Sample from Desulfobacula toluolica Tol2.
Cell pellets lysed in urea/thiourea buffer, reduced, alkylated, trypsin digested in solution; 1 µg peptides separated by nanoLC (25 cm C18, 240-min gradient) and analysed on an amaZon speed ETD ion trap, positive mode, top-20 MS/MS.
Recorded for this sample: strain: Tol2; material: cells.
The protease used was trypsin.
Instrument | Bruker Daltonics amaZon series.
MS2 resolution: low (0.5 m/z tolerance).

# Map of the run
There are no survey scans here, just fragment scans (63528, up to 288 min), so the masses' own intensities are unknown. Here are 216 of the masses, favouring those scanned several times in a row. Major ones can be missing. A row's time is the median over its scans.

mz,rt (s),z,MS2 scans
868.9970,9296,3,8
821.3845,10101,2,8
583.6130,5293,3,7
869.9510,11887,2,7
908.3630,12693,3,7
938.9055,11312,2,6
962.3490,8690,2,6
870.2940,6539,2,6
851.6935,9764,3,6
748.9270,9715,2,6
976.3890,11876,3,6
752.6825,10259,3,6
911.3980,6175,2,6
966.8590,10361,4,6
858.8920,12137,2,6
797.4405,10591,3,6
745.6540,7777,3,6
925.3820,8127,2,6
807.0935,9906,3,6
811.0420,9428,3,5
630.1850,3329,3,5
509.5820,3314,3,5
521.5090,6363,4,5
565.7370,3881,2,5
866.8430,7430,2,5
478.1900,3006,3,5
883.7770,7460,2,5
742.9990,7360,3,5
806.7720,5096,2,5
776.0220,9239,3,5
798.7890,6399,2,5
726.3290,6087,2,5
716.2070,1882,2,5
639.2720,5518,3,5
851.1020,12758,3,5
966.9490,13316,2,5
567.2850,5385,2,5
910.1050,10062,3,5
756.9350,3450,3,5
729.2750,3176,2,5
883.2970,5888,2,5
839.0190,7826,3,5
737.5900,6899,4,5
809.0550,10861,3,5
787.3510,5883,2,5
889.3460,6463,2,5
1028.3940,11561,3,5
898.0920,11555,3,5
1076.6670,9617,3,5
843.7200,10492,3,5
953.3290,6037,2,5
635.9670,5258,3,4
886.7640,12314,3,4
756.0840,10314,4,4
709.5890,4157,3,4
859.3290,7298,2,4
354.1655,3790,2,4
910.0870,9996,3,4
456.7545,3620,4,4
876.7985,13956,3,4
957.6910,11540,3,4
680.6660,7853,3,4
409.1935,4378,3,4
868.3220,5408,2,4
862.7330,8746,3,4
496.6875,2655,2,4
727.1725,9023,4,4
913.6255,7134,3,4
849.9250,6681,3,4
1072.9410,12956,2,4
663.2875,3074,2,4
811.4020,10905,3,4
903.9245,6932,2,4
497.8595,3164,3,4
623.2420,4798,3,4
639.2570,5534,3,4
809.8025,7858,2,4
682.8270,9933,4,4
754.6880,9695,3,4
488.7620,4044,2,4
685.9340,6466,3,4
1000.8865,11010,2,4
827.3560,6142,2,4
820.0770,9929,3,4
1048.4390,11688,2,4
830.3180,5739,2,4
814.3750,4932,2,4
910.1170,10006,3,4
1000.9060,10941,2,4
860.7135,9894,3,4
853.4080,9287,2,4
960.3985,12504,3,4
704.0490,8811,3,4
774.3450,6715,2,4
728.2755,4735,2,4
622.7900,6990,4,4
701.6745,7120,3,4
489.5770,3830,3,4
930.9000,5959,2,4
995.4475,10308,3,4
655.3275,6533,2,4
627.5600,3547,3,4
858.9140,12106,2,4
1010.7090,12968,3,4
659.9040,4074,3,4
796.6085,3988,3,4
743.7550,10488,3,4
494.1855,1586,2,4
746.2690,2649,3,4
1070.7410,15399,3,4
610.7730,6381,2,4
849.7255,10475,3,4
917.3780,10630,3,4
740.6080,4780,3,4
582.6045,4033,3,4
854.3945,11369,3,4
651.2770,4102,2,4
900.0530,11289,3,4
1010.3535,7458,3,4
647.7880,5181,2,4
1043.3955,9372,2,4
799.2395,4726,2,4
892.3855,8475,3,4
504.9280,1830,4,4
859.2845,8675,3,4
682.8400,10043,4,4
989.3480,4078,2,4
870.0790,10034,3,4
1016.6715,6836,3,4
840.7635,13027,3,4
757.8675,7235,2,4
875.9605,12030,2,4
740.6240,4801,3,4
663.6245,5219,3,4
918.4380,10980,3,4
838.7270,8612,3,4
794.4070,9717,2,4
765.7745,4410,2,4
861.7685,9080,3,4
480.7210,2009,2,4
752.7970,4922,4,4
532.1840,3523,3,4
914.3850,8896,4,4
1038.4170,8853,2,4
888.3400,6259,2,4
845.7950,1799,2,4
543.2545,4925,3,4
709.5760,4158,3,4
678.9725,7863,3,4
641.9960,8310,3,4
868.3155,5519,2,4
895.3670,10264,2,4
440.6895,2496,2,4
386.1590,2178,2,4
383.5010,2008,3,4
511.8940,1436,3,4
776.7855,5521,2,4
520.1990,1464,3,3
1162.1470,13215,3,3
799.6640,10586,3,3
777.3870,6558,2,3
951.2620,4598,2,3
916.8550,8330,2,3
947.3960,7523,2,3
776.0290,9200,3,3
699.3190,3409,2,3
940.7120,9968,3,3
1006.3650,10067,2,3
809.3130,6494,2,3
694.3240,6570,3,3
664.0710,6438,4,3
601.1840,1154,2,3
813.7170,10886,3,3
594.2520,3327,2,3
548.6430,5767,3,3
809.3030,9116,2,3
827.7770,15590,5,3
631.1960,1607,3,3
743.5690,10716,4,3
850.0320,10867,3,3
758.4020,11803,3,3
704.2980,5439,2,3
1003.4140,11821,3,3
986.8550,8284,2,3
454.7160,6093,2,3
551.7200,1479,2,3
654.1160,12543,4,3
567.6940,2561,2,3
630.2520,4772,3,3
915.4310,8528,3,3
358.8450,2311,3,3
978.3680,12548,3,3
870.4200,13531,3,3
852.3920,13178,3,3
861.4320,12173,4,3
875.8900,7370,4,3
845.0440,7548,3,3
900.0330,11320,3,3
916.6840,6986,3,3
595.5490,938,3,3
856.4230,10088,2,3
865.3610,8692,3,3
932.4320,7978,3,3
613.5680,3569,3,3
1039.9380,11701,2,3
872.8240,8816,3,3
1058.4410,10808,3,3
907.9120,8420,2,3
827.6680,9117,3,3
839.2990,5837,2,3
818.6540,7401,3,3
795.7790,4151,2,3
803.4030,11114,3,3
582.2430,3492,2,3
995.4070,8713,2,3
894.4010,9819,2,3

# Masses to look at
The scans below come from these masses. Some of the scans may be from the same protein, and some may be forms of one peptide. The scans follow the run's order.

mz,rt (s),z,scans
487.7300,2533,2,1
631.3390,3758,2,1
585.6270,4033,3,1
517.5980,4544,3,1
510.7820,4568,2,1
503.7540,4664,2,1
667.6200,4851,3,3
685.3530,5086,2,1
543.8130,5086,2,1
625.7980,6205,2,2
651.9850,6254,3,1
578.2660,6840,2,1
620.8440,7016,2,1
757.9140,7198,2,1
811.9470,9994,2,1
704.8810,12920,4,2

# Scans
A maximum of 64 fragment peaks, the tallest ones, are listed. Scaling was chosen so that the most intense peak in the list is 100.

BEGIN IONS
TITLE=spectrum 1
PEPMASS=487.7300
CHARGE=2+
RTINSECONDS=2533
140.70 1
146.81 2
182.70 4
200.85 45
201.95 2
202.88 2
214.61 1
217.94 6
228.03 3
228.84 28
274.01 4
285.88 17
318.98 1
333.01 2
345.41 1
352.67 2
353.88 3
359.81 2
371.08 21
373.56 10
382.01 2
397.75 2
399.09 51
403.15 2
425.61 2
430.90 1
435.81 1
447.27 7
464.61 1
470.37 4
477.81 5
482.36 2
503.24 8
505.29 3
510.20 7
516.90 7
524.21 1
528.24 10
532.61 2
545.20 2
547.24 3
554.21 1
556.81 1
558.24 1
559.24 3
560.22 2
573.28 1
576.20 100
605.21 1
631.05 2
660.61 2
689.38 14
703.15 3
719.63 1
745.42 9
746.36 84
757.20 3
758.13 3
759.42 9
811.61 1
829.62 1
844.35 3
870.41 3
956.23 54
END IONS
Identified fragments: y2 = 217.94, y3 = 333.01, y4 = 447.27, y5 = 576.20, y6 = 689.38, y7 = 746.36, y7++ = 373.56, b2 = 228.84, b3 = 285.88, b4 = 399.09, b5 = 528.24, b7 = 757.20, y5-NH3 = 559.24, b5-H2O = 510.20, a2 = 200.85, a4 = 371.08
Leading candidate: DLGIENDAK
How sure: very high, 99%
Source protein: Indolepyruvate oxidoreductase subunit IorA (iorA2, K0N7I3)

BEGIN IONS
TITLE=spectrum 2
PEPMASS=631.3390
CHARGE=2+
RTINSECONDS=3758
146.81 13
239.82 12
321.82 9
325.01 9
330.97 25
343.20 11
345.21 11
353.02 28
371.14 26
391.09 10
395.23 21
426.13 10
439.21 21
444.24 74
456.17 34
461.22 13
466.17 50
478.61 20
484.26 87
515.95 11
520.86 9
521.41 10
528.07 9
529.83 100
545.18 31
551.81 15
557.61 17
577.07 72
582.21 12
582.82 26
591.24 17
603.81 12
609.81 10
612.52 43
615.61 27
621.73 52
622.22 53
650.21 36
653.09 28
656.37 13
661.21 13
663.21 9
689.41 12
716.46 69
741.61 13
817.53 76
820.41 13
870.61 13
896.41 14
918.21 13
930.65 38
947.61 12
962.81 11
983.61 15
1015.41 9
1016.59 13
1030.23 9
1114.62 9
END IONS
Identified fragments: y3 = 391.09, y6 = 716.46, y7 = 817.53, y8 = 930.65, y8++ = 466.17, y9++ = 529.83, b3 = 330.97, b4 = 444.24, b5 = 545.18, b7 = 741.61, b8 = 870.61, b9 = 983.61, b10 = 1114.62, b4-H2O = 426.13, precursor-H2O++ = 622.22
Leading candidate: SDKLTPVEIMK as its M+1 isotope
How sure: very high, 99%
Source protein: PrkA: serine protein kinase (prkA, K0NHV0)

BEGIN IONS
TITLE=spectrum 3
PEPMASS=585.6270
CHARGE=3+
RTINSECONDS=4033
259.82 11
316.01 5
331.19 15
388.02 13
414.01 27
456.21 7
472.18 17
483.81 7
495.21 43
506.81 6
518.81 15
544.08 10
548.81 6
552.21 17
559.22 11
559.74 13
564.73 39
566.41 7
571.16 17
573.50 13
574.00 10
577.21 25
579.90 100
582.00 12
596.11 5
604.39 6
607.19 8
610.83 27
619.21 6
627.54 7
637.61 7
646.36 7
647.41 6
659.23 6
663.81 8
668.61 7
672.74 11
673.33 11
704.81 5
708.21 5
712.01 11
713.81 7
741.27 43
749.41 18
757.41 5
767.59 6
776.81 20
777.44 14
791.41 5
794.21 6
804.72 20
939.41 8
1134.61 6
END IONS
Identified fragments: y2 = 259.82, y3 = 331.19, y4 = 388.02, y8++ = 414.01, y9++ = 495.21, y10++ = 559.74, y12++ = 672.74, y13++ = 741.27, y14++ = 776.81, b10++ = 566.41, b15++ = 804.72, y12-H2O++ = 663.81, b6-H2O = 619.21, b8-H2O++ = 456.21, precursor-H2O+++ = 579.90
Leading candidate: TTAHLLEYDSVHGALK
How sure: very high, 99%
Source protein: Glyceraldehyde-3-phosphate dehydrogenase (gap, K0NNM3)

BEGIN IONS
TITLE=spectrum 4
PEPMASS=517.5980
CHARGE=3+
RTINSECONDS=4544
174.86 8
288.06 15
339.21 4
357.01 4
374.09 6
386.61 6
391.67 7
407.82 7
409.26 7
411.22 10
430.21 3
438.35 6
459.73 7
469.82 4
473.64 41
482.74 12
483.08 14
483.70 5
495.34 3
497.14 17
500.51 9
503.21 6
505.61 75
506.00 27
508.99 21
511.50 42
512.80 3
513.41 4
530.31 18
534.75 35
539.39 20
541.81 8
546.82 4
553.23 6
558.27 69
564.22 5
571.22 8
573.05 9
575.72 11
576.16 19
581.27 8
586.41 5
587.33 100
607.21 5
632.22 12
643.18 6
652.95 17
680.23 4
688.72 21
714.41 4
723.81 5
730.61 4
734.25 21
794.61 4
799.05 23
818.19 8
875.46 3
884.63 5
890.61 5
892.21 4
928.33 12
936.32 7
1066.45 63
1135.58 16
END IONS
Identified fragments: y1 = 174.86, y2 = 288.06, y4 = 530.31, y5 = 587.33, y6 = 734.25, y7++ = 411.22, y9++ = 505.61, b3 = 374.09, b6 = 643.18, b8++ = 409.26, b9++ = 483.08, b11++ = 576.16, b12++ = 632.22, b13++ = 688.72, b9-H2O++ or y13-H2O+++ = 473.64
Leading candidate: NMKPATSSFGEILR
How sure: very high, 99%
Source protein: Small ribosomal subunit protein bS1 (rpsA2, K0NAU4)

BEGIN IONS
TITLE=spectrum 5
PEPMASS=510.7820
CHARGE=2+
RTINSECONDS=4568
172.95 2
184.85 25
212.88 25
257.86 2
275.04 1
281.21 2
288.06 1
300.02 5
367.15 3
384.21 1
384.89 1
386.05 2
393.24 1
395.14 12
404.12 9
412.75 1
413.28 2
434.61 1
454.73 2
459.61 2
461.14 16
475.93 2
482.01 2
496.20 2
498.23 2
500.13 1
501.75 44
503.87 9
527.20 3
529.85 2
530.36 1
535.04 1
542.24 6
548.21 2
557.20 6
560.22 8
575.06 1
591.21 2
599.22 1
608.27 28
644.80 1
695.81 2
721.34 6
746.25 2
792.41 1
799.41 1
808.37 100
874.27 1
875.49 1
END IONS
Identified fragments: y3 = 404.12, y4 = 461.14, y5 = 608.27, y6 = 721.34, y7 = 808.37, b2 = 212.88, b3 = 300.02, b5 = 560.22, b7 = 746.25, b4-H2O = 395.14, b5-H2O = 542.24, precursor-H2O++ = 501.75
Leading candidate: LVSIFGEQK
How sure: very high, 99%
Source protein: Conserved uncharacterized protein (TOL2_C36870, K0NBS5)

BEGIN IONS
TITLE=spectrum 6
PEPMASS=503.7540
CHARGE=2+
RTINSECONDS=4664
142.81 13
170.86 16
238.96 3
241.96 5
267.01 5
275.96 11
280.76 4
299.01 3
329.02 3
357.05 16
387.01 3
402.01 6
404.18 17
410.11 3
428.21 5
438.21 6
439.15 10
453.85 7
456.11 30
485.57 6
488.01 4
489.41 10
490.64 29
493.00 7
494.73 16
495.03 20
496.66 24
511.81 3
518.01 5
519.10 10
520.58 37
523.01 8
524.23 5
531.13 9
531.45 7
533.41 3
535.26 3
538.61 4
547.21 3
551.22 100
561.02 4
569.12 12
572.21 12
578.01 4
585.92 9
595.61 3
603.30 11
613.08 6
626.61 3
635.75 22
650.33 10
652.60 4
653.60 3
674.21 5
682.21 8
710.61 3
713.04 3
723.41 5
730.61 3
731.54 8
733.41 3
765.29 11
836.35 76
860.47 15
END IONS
Identified fragments: y2 = 275.96, y3 = 404.18, y4 = 551.22, y5 = 650.33, y6 = 765.29, y7 = 836.35, b2 = 170.86, b3 = 241.96, b4 = 357.05, b5 = 456.11, b6 = 603.30, b8 = 860.47, b5-H2O = 438.21, a5 = 428.21, precursor-H2O++ = 495.03
Leading candidate: GIADVFQEK
How sure: very high, 99%
Source protein: Multifunctional fusion protein (purD, K0NE88)

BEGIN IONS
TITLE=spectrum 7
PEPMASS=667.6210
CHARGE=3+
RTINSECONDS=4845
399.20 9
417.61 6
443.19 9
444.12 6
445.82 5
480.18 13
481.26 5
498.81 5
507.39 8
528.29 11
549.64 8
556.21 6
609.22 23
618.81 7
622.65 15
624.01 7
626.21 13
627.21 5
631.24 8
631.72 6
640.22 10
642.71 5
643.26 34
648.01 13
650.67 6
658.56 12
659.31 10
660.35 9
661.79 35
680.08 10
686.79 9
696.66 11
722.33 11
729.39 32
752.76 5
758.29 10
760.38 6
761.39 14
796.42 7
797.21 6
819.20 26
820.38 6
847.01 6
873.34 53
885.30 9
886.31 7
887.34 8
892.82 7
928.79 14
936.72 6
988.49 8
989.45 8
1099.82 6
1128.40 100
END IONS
Identified fragments: y4 = 480.18, y5 = 609.22, y6 = 722.33, y7 = 885.30, y7++ = 443.19, y8++ = 507.39, y9 = 1128.40, y10++ = 622.65, y11++ = 680.08, b3 = 399.20, b4 = 528.29, b5 = 643.26, b6 = 758.29, b7 = 873.34, b8 = 988.49, b10++ = 640.22, b11++ = 696.66, b12++ = 761.39, b13++ = 819.20, b5-NH3 = 626.21, b10-H2O++ = 631.24, precursor-H2O+++ = 661.79, y4 13C = 481.26, b5-NH3 13C = 627.21
Leading candidate: RLEEDDDDKYLEDFAK
How sure: very high, 99%
Source protein: Small ribosomal subunit protein bS1 (rpsA2, K0NAU4)

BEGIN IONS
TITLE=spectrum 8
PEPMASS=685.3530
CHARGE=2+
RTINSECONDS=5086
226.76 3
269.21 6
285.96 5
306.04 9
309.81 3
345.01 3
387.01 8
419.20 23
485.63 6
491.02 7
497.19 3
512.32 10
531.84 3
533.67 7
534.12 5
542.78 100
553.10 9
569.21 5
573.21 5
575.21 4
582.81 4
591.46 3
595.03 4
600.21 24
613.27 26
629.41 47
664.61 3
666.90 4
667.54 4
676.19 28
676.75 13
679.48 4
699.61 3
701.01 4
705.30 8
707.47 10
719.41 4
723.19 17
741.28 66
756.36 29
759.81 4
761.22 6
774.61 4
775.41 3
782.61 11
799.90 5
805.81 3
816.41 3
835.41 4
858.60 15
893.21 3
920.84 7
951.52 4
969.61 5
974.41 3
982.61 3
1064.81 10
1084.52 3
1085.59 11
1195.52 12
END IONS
Identified fragments: y2 = 306.04, y3 = 419.20, y5 = 629.41, y7 = 858.60, y9 = 1084.52, y9++ = 542.78, y10++ = 600.21, b3 = 285.96, b5 = 512.32, b6 = 613.27, b7 = 741.28, b9 = 951.52, b11 = 1195.52, y8-H2O = 969.61, b7-H2O = 723.19, precursor-H2O++ = 676.19
Leading candidate: LGDPETQPILMR
How sure: very high, 99%
Source protein: Multifunctional fusion protein (purD, K0NE88)

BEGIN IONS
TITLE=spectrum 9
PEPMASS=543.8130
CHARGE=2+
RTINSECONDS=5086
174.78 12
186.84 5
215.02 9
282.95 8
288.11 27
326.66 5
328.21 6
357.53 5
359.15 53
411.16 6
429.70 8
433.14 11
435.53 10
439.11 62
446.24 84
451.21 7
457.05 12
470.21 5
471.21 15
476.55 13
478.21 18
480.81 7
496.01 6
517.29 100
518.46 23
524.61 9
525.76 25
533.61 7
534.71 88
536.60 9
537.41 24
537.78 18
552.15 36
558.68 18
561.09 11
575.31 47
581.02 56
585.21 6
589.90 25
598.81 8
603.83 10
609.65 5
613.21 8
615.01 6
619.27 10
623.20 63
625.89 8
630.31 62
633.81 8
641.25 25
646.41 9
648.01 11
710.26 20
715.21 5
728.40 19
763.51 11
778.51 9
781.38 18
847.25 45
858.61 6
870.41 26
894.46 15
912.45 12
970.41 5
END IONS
Identified fragments: y2 = 288.11, y3 = 359.15, y4 = 446.24, y5 = 517.29, y6 = 630.31, y8++ = 429.70, b4 = 457.05, b6 = 641.25, b7 = 728.40, b9 = 912.45, y9-H2O++ = 470.21, b4-H2O = 439.11, b5-H2O = 552.15, b6-H2O = 623.20, b7-H2O = 710.26, b8-H2O = 781.38, b9-H2O = 894.46, precursor-H2O++ = 534.71, y5 13C = 518.46
Leading candidate: EVEVLASALR
How sure: very high, 99%
Source protein: Conserved uncharacterized protein (TOL2_C33280, K0NL40)

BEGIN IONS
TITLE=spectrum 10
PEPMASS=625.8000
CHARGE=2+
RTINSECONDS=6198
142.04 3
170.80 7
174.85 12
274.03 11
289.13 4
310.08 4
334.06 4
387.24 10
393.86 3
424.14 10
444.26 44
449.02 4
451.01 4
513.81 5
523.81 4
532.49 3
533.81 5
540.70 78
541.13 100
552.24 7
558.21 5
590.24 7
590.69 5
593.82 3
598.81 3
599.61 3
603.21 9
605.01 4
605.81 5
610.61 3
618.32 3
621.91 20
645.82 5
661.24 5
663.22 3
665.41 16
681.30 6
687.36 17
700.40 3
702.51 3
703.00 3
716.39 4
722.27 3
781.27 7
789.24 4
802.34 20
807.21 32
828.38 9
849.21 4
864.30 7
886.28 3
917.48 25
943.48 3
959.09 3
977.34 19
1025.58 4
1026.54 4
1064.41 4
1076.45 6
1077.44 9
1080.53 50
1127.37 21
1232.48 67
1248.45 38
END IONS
Identified fragments: y2 = 274.03, y3 = 387.24, y4 = 444.26, y6 = 687.36, y7 = 802.34, y8 = 917.48, y9 = 1080.53, y9++ = 541.13, y10++ = 590.24, b3 = 334.06, b4 = 449.02, b7 = 807.21, b8 = 864.30, b9 = 977.34, b10 = 1076.45, b6-H2O = 603.21, b7-H2O = 789.24
Leading candidate: AVYDDGWGLVR
How sure: very high, 99%
Source protein: Pgm: phosphoglucomutase (Glucose phosphomutase) (pgm, K0NHM6)

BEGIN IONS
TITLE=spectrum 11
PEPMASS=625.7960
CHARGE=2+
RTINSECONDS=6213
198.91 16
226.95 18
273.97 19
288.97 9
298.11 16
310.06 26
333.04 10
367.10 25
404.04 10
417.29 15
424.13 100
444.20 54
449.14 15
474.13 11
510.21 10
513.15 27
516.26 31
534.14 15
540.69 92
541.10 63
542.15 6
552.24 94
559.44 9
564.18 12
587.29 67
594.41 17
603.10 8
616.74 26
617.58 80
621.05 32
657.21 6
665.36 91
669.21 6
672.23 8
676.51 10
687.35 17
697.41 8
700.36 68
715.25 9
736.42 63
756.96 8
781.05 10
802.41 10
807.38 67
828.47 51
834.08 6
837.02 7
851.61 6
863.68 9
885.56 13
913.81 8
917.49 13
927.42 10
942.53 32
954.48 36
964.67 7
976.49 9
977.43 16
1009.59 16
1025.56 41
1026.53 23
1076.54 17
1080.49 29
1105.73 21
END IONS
The same precursor as scan 10 and at about the same time. Shared peaks include scan 10's b10, y2, y4, y6, y7, y8, y9 and y9++.
Identified fragments: y2 = 273.97, y4 = 444.20, y6 = 687.35, y7 = 802.41, y8 = 917.49, y9 = 1080.49, y9++ = 540.69, b4 = 449.14, b5 = 564.18, b6 = 621.05, b7 = 807.38, b9 = 977.43, b10 = 1076.54, y6-H2O = 669.21, b6-H2O = 603.10, precursor-H2O++ = 616.74, precursor-NH3++ = 617.58
Leading candidate: AVYDDGWGLVR
How sure: very high, 99%
Source protein: Pgm: phosphoglucomutase (Glucose phosphomutase) (pgm, K0NHM6)

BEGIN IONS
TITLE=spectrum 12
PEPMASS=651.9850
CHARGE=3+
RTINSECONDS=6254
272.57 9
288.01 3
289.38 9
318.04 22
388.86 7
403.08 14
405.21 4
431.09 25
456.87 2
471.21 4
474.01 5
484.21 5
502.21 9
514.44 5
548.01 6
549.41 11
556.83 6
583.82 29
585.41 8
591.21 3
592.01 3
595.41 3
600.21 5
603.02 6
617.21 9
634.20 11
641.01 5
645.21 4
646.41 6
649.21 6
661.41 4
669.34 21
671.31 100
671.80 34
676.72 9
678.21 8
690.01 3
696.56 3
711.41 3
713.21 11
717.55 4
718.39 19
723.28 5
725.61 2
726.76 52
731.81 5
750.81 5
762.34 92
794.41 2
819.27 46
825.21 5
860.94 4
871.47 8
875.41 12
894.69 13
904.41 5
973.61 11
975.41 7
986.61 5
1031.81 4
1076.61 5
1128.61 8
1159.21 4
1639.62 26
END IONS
Identified fragments: y7 = 794.41, y9++ = 548.01, y10++ = 591.21, y11++ = 641.01, y12++ = 669.34, y13++ = 726.76, y14++ = 762.34, y16++ = 875.41, y16+++ = 583.82, y17+++ = 603.02, b3 = 318.04, b4 = 431.09, b5 = 502.21, b6 = 617.21, b5-H2O = 484.21, b6-NH3 = 600.21, a4 = 403.08, b15++ or y15++ = 819.27
Leading candidate: FGIIAN[Deamidated]GVSYHYAQDAVK
How sure: very high, 98%
Source protein: Indolepyruvate oxidoreductase subunit IorA (iorA2, K0N7I3)

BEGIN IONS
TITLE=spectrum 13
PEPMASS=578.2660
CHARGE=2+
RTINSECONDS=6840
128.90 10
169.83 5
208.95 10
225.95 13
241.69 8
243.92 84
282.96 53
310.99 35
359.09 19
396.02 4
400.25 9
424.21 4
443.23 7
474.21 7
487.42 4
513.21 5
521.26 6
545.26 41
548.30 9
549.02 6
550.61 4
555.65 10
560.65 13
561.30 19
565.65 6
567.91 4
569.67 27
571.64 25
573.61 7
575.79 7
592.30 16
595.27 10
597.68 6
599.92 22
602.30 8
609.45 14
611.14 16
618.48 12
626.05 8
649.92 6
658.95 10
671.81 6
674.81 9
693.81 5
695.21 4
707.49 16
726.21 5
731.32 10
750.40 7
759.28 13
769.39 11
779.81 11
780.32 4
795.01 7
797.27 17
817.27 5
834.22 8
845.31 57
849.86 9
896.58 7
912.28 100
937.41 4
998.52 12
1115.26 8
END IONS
Identified fragments: y2 = 243.92, y3 = 359.09, y4 = 545.26, y5 = 731.32, y6 = 845.31, b2 = 310.99, b4 = 611.14, b5 = 797.27, b6 = 912.28, b5-NH3 = 780.32, a2 = 282.96
Leading candidate: YFNWWDPK
How sure: high, 95%
Source protein: Predicted molybdopterin oxidoreductase, iron-sulfur cluster-binding subunit (TOL2_C18930, K0N831)

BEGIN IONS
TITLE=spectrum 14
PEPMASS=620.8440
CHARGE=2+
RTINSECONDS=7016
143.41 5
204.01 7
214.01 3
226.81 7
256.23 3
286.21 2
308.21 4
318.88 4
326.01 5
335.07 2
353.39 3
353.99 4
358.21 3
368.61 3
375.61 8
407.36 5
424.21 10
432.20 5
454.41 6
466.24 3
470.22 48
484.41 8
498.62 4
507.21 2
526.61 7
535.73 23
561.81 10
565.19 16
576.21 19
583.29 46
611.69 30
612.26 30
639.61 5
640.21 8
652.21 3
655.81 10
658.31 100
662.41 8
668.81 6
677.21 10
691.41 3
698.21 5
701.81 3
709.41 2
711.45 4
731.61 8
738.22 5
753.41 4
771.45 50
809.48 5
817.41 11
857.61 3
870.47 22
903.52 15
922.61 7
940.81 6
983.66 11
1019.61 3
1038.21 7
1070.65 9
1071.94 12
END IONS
Identified fragments: y2 = 204.01, y4 = 432.20, y6 = 658.31, y7 = 771.45, y8 = 870.47, y9 = 983.66, y10 = 1070.65, y10++ = 535.73, b5 = 470.22, b6 = 583.29, b8 = 809.48, b9 = 922.61, y7-H2O = 753.41, b4-H2O = 353.39, b6-H2O = 565.19, b7-H2O = 662.41, b10-H2O = 1019.61, precursor-H2O++ = 612.26
Leading candidate: AVSLVLPELDGK
How sure: very high, 99%
Source protein: Glyceraldehyde-3-phosphate dehydrogenase (gap, K0NNM3)

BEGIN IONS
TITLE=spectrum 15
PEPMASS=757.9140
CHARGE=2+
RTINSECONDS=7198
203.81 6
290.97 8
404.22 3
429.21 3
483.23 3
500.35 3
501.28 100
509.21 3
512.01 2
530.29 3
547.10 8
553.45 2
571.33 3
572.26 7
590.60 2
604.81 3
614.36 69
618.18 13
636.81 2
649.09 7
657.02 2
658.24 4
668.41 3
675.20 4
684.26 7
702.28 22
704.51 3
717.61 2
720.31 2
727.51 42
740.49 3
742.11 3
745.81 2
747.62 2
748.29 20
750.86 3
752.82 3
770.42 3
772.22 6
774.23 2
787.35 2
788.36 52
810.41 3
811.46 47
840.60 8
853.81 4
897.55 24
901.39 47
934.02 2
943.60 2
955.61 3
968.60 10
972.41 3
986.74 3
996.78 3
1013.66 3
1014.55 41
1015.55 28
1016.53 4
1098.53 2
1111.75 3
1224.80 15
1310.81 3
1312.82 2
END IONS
Identified fragments: y3 = 290.97, y4 = 404.22, y5 = 501.28, y6 = 614.36, y7 = 727.51, y8 = 840.60, y9 = 897.55, y10 = 968.60, y13++ = 649.09, b5 = 547.10, b6 = 618.18, b7 = 675.20, b8 = 788.36, b9 = 901.39, b10 = 1014.55, b11 = 1111.75, b12 = 1224.80, y5-H2O = 483.23, b5-NH3 = 530.29, b7-NH3 = 658.24, b8-H2O = 770.42, b10 13C = 1015.55
Leading candidate: AFAQEAGIIIPISGK
How sure: very high, 99%
Source protein: Indolepyruvate oxidoreductase subunit IorA (iorA2, K0N7I3)

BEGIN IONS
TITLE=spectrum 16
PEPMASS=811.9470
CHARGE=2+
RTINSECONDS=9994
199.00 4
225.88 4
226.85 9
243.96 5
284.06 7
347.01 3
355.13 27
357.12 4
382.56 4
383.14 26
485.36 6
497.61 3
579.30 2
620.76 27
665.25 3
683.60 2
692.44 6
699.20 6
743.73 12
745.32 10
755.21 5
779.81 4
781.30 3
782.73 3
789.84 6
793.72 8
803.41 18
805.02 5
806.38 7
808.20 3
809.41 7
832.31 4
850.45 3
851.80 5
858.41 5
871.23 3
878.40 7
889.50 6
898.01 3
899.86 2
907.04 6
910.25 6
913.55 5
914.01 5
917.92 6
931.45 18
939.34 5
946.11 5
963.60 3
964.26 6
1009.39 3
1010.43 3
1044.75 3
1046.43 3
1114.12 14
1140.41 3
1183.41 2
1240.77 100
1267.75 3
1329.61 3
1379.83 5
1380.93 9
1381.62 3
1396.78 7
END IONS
Identified fragments: y2 = 243.96, y3 = 357.12, y4 = 485.36, y6 = 745.32, y7 = 931.45, y10 = 1240.77, y10++ = 620.76, y12 = 1396.78, b3 = 284.06, b4 = 383.14, b6 = 579.30, b7 = 692.44, b8 = 878.40, y7-H2O = 913.55, a2 = 199.00, a4 = 355.13, b2 or y2-NH3 = 226.85
Leading candidate: ILGVPVIWMEQIPK
How sure: very high, 99%
Source protein: Isochorismatase hydrolase (TOL2_C23600, K0NH12)

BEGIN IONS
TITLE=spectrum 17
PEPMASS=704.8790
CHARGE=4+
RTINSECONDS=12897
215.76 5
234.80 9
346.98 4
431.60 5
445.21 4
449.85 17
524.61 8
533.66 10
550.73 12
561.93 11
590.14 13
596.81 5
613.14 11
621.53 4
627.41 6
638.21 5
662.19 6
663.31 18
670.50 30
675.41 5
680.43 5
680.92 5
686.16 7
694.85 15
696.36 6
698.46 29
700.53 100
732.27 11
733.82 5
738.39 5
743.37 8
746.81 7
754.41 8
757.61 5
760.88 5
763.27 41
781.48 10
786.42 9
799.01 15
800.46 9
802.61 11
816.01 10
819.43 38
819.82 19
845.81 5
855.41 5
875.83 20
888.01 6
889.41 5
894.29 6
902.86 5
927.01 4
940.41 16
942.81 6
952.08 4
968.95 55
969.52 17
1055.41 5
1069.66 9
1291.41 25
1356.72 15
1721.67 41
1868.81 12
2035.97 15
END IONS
Identified fragments: y3 = 445.21, y7++ = 449.85, y12++ = 698.46, y13++ = 763.27, y14++ = 819.43, y16++ = 940.41, y16+++ = 627.41, y17++ = 968.95, y18 = 2035.97, y23++ = 1291.41, b6 = 680.43, b7 = 781.48, b10++ = 533.66, b11++ = 590.14, b14++ = 746.81, b16++ = 845.81, b17++ = 902.86, b6-H2O = 662.19, b6-NH3 or y11++ = 663.31, y13-NH3++ or y13-H2O++ = 754.41, y15++ or b24-H2O+++ = 875.83, precursor-H2O++++ = 700.53
Leading candidate: HPSQMVTVGEIIEAVVLDLKPDNRR
How sure: very high, 99%
Source protein: Small ribosomal subunit protein bS1 (rpsA2, K0NAU4)

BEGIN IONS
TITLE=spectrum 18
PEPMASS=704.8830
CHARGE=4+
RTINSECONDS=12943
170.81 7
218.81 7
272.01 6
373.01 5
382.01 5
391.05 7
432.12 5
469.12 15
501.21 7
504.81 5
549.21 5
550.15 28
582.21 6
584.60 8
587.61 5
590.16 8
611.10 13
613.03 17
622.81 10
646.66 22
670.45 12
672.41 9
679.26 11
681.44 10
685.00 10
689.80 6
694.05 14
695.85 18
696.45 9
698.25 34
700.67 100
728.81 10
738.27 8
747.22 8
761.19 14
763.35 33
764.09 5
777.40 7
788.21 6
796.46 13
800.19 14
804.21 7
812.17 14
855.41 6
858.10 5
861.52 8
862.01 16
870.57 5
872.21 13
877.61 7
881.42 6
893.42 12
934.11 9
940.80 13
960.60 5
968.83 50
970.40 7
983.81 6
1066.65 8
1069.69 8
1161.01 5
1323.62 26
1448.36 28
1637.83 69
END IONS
Same precursor as scan 17. Shared peaks include that scan's b14++, y12++, y16++ and y17++.
Identified fragments: y12++ = 698.25, y14 = 1637.83, y15+++ = 584.60, y16++ = 940.80, y17++ = 968.83, y23+++ = 861.52, b9++ = 469.12, b10 = 1066.65, b14++ = 747.22, b15++ = 796.46, b4-H2O = 432.12, b17-H2O++ = 893.42, y17+++ or b12++ = 646.66, b14-H2O++ or b14-NH3++ = 738.27, y13++ or b7-H2O = 763.35, precursor-H2O++++ = 700.67
Leading candidate: HPSQMVTVGEIIEAVVLDLKPDNRR
How sure: very high, 98%
Source protein: Small ribosomal subunit protein bS1 (rpsA2, K0NAU4)

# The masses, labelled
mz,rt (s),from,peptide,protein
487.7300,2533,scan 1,DLGIENDAK,iorA2
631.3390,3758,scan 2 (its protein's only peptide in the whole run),SDKLTPVEIMK as its M+1 isotope,prkA (rests on one peptide)
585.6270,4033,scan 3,TTAHLLEYDSVHGALK,gap
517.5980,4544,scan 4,NMKPATSSFGEILR,rpsA2
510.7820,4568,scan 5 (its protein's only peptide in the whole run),LVSIFGEQK,Conserved uncharacterized protein (K0NBS5) (rests on one peptide)
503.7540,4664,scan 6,GIADVFQEK,purD
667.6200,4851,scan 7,RLEEDDDDKYLEDFAK,rpsA2
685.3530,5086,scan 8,LGDPETQPILMR,purD
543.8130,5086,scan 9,EVEVLASALR,Conserved uncharacterized protein (K0NL40)
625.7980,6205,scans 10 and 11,AVYDDGWGLVR,pgm
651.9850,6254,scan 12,FGIIAN[Deamidated]GVSYHYAQDAVK,iorA2
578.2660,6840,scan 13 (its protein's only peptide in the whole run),YFNWWDPK,"Predicted molybdopterin oxidoreductase, iron-sulfur cluster-binding subunit (K0N831) (rests on one peptide)"
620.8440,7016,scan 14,AVSLVLPELDGK,gap
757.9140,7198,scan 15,AFAQEAGIIIPISGK,iorA2
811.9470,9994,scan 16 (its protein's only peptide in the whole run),ILGVPVIWMEQIPK,Isochorismatase hydrolase (K0NH12) (rests on one peptide)
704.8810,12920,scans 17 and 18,HPSQMVTVGEIIEAVVLDLKPDNRR,rpsA2

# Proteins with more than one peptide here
- Scans 1, 12 and 15: 3 peptides of Indolepyruvate oxidoreductase subunit IorA (iorA2, K0N7I3). These scans cover residues 242-268 and 309-323 of its 616 residues.
- Scans 3 and 14: 2 peptides of Glyceraldehyde-3-phosphate dehydrogenase (gap, K0NNM3). These scans cover residues 40-55 and 215-226 of its 335 residues.
- Scans 4, 7, 17 and 18: 3 peptides of Small ribosomal subunit protein bS1 (rpsA2, K0NAU4). These scans cover residues 355-379 and 559-588 of its 616 residues.
- Scans 6 and 8: 2 peptides of Multifunctional fusion protein (purD, K0NE88). These scans cover residues 77-85 and 288-299 of its 587 residues.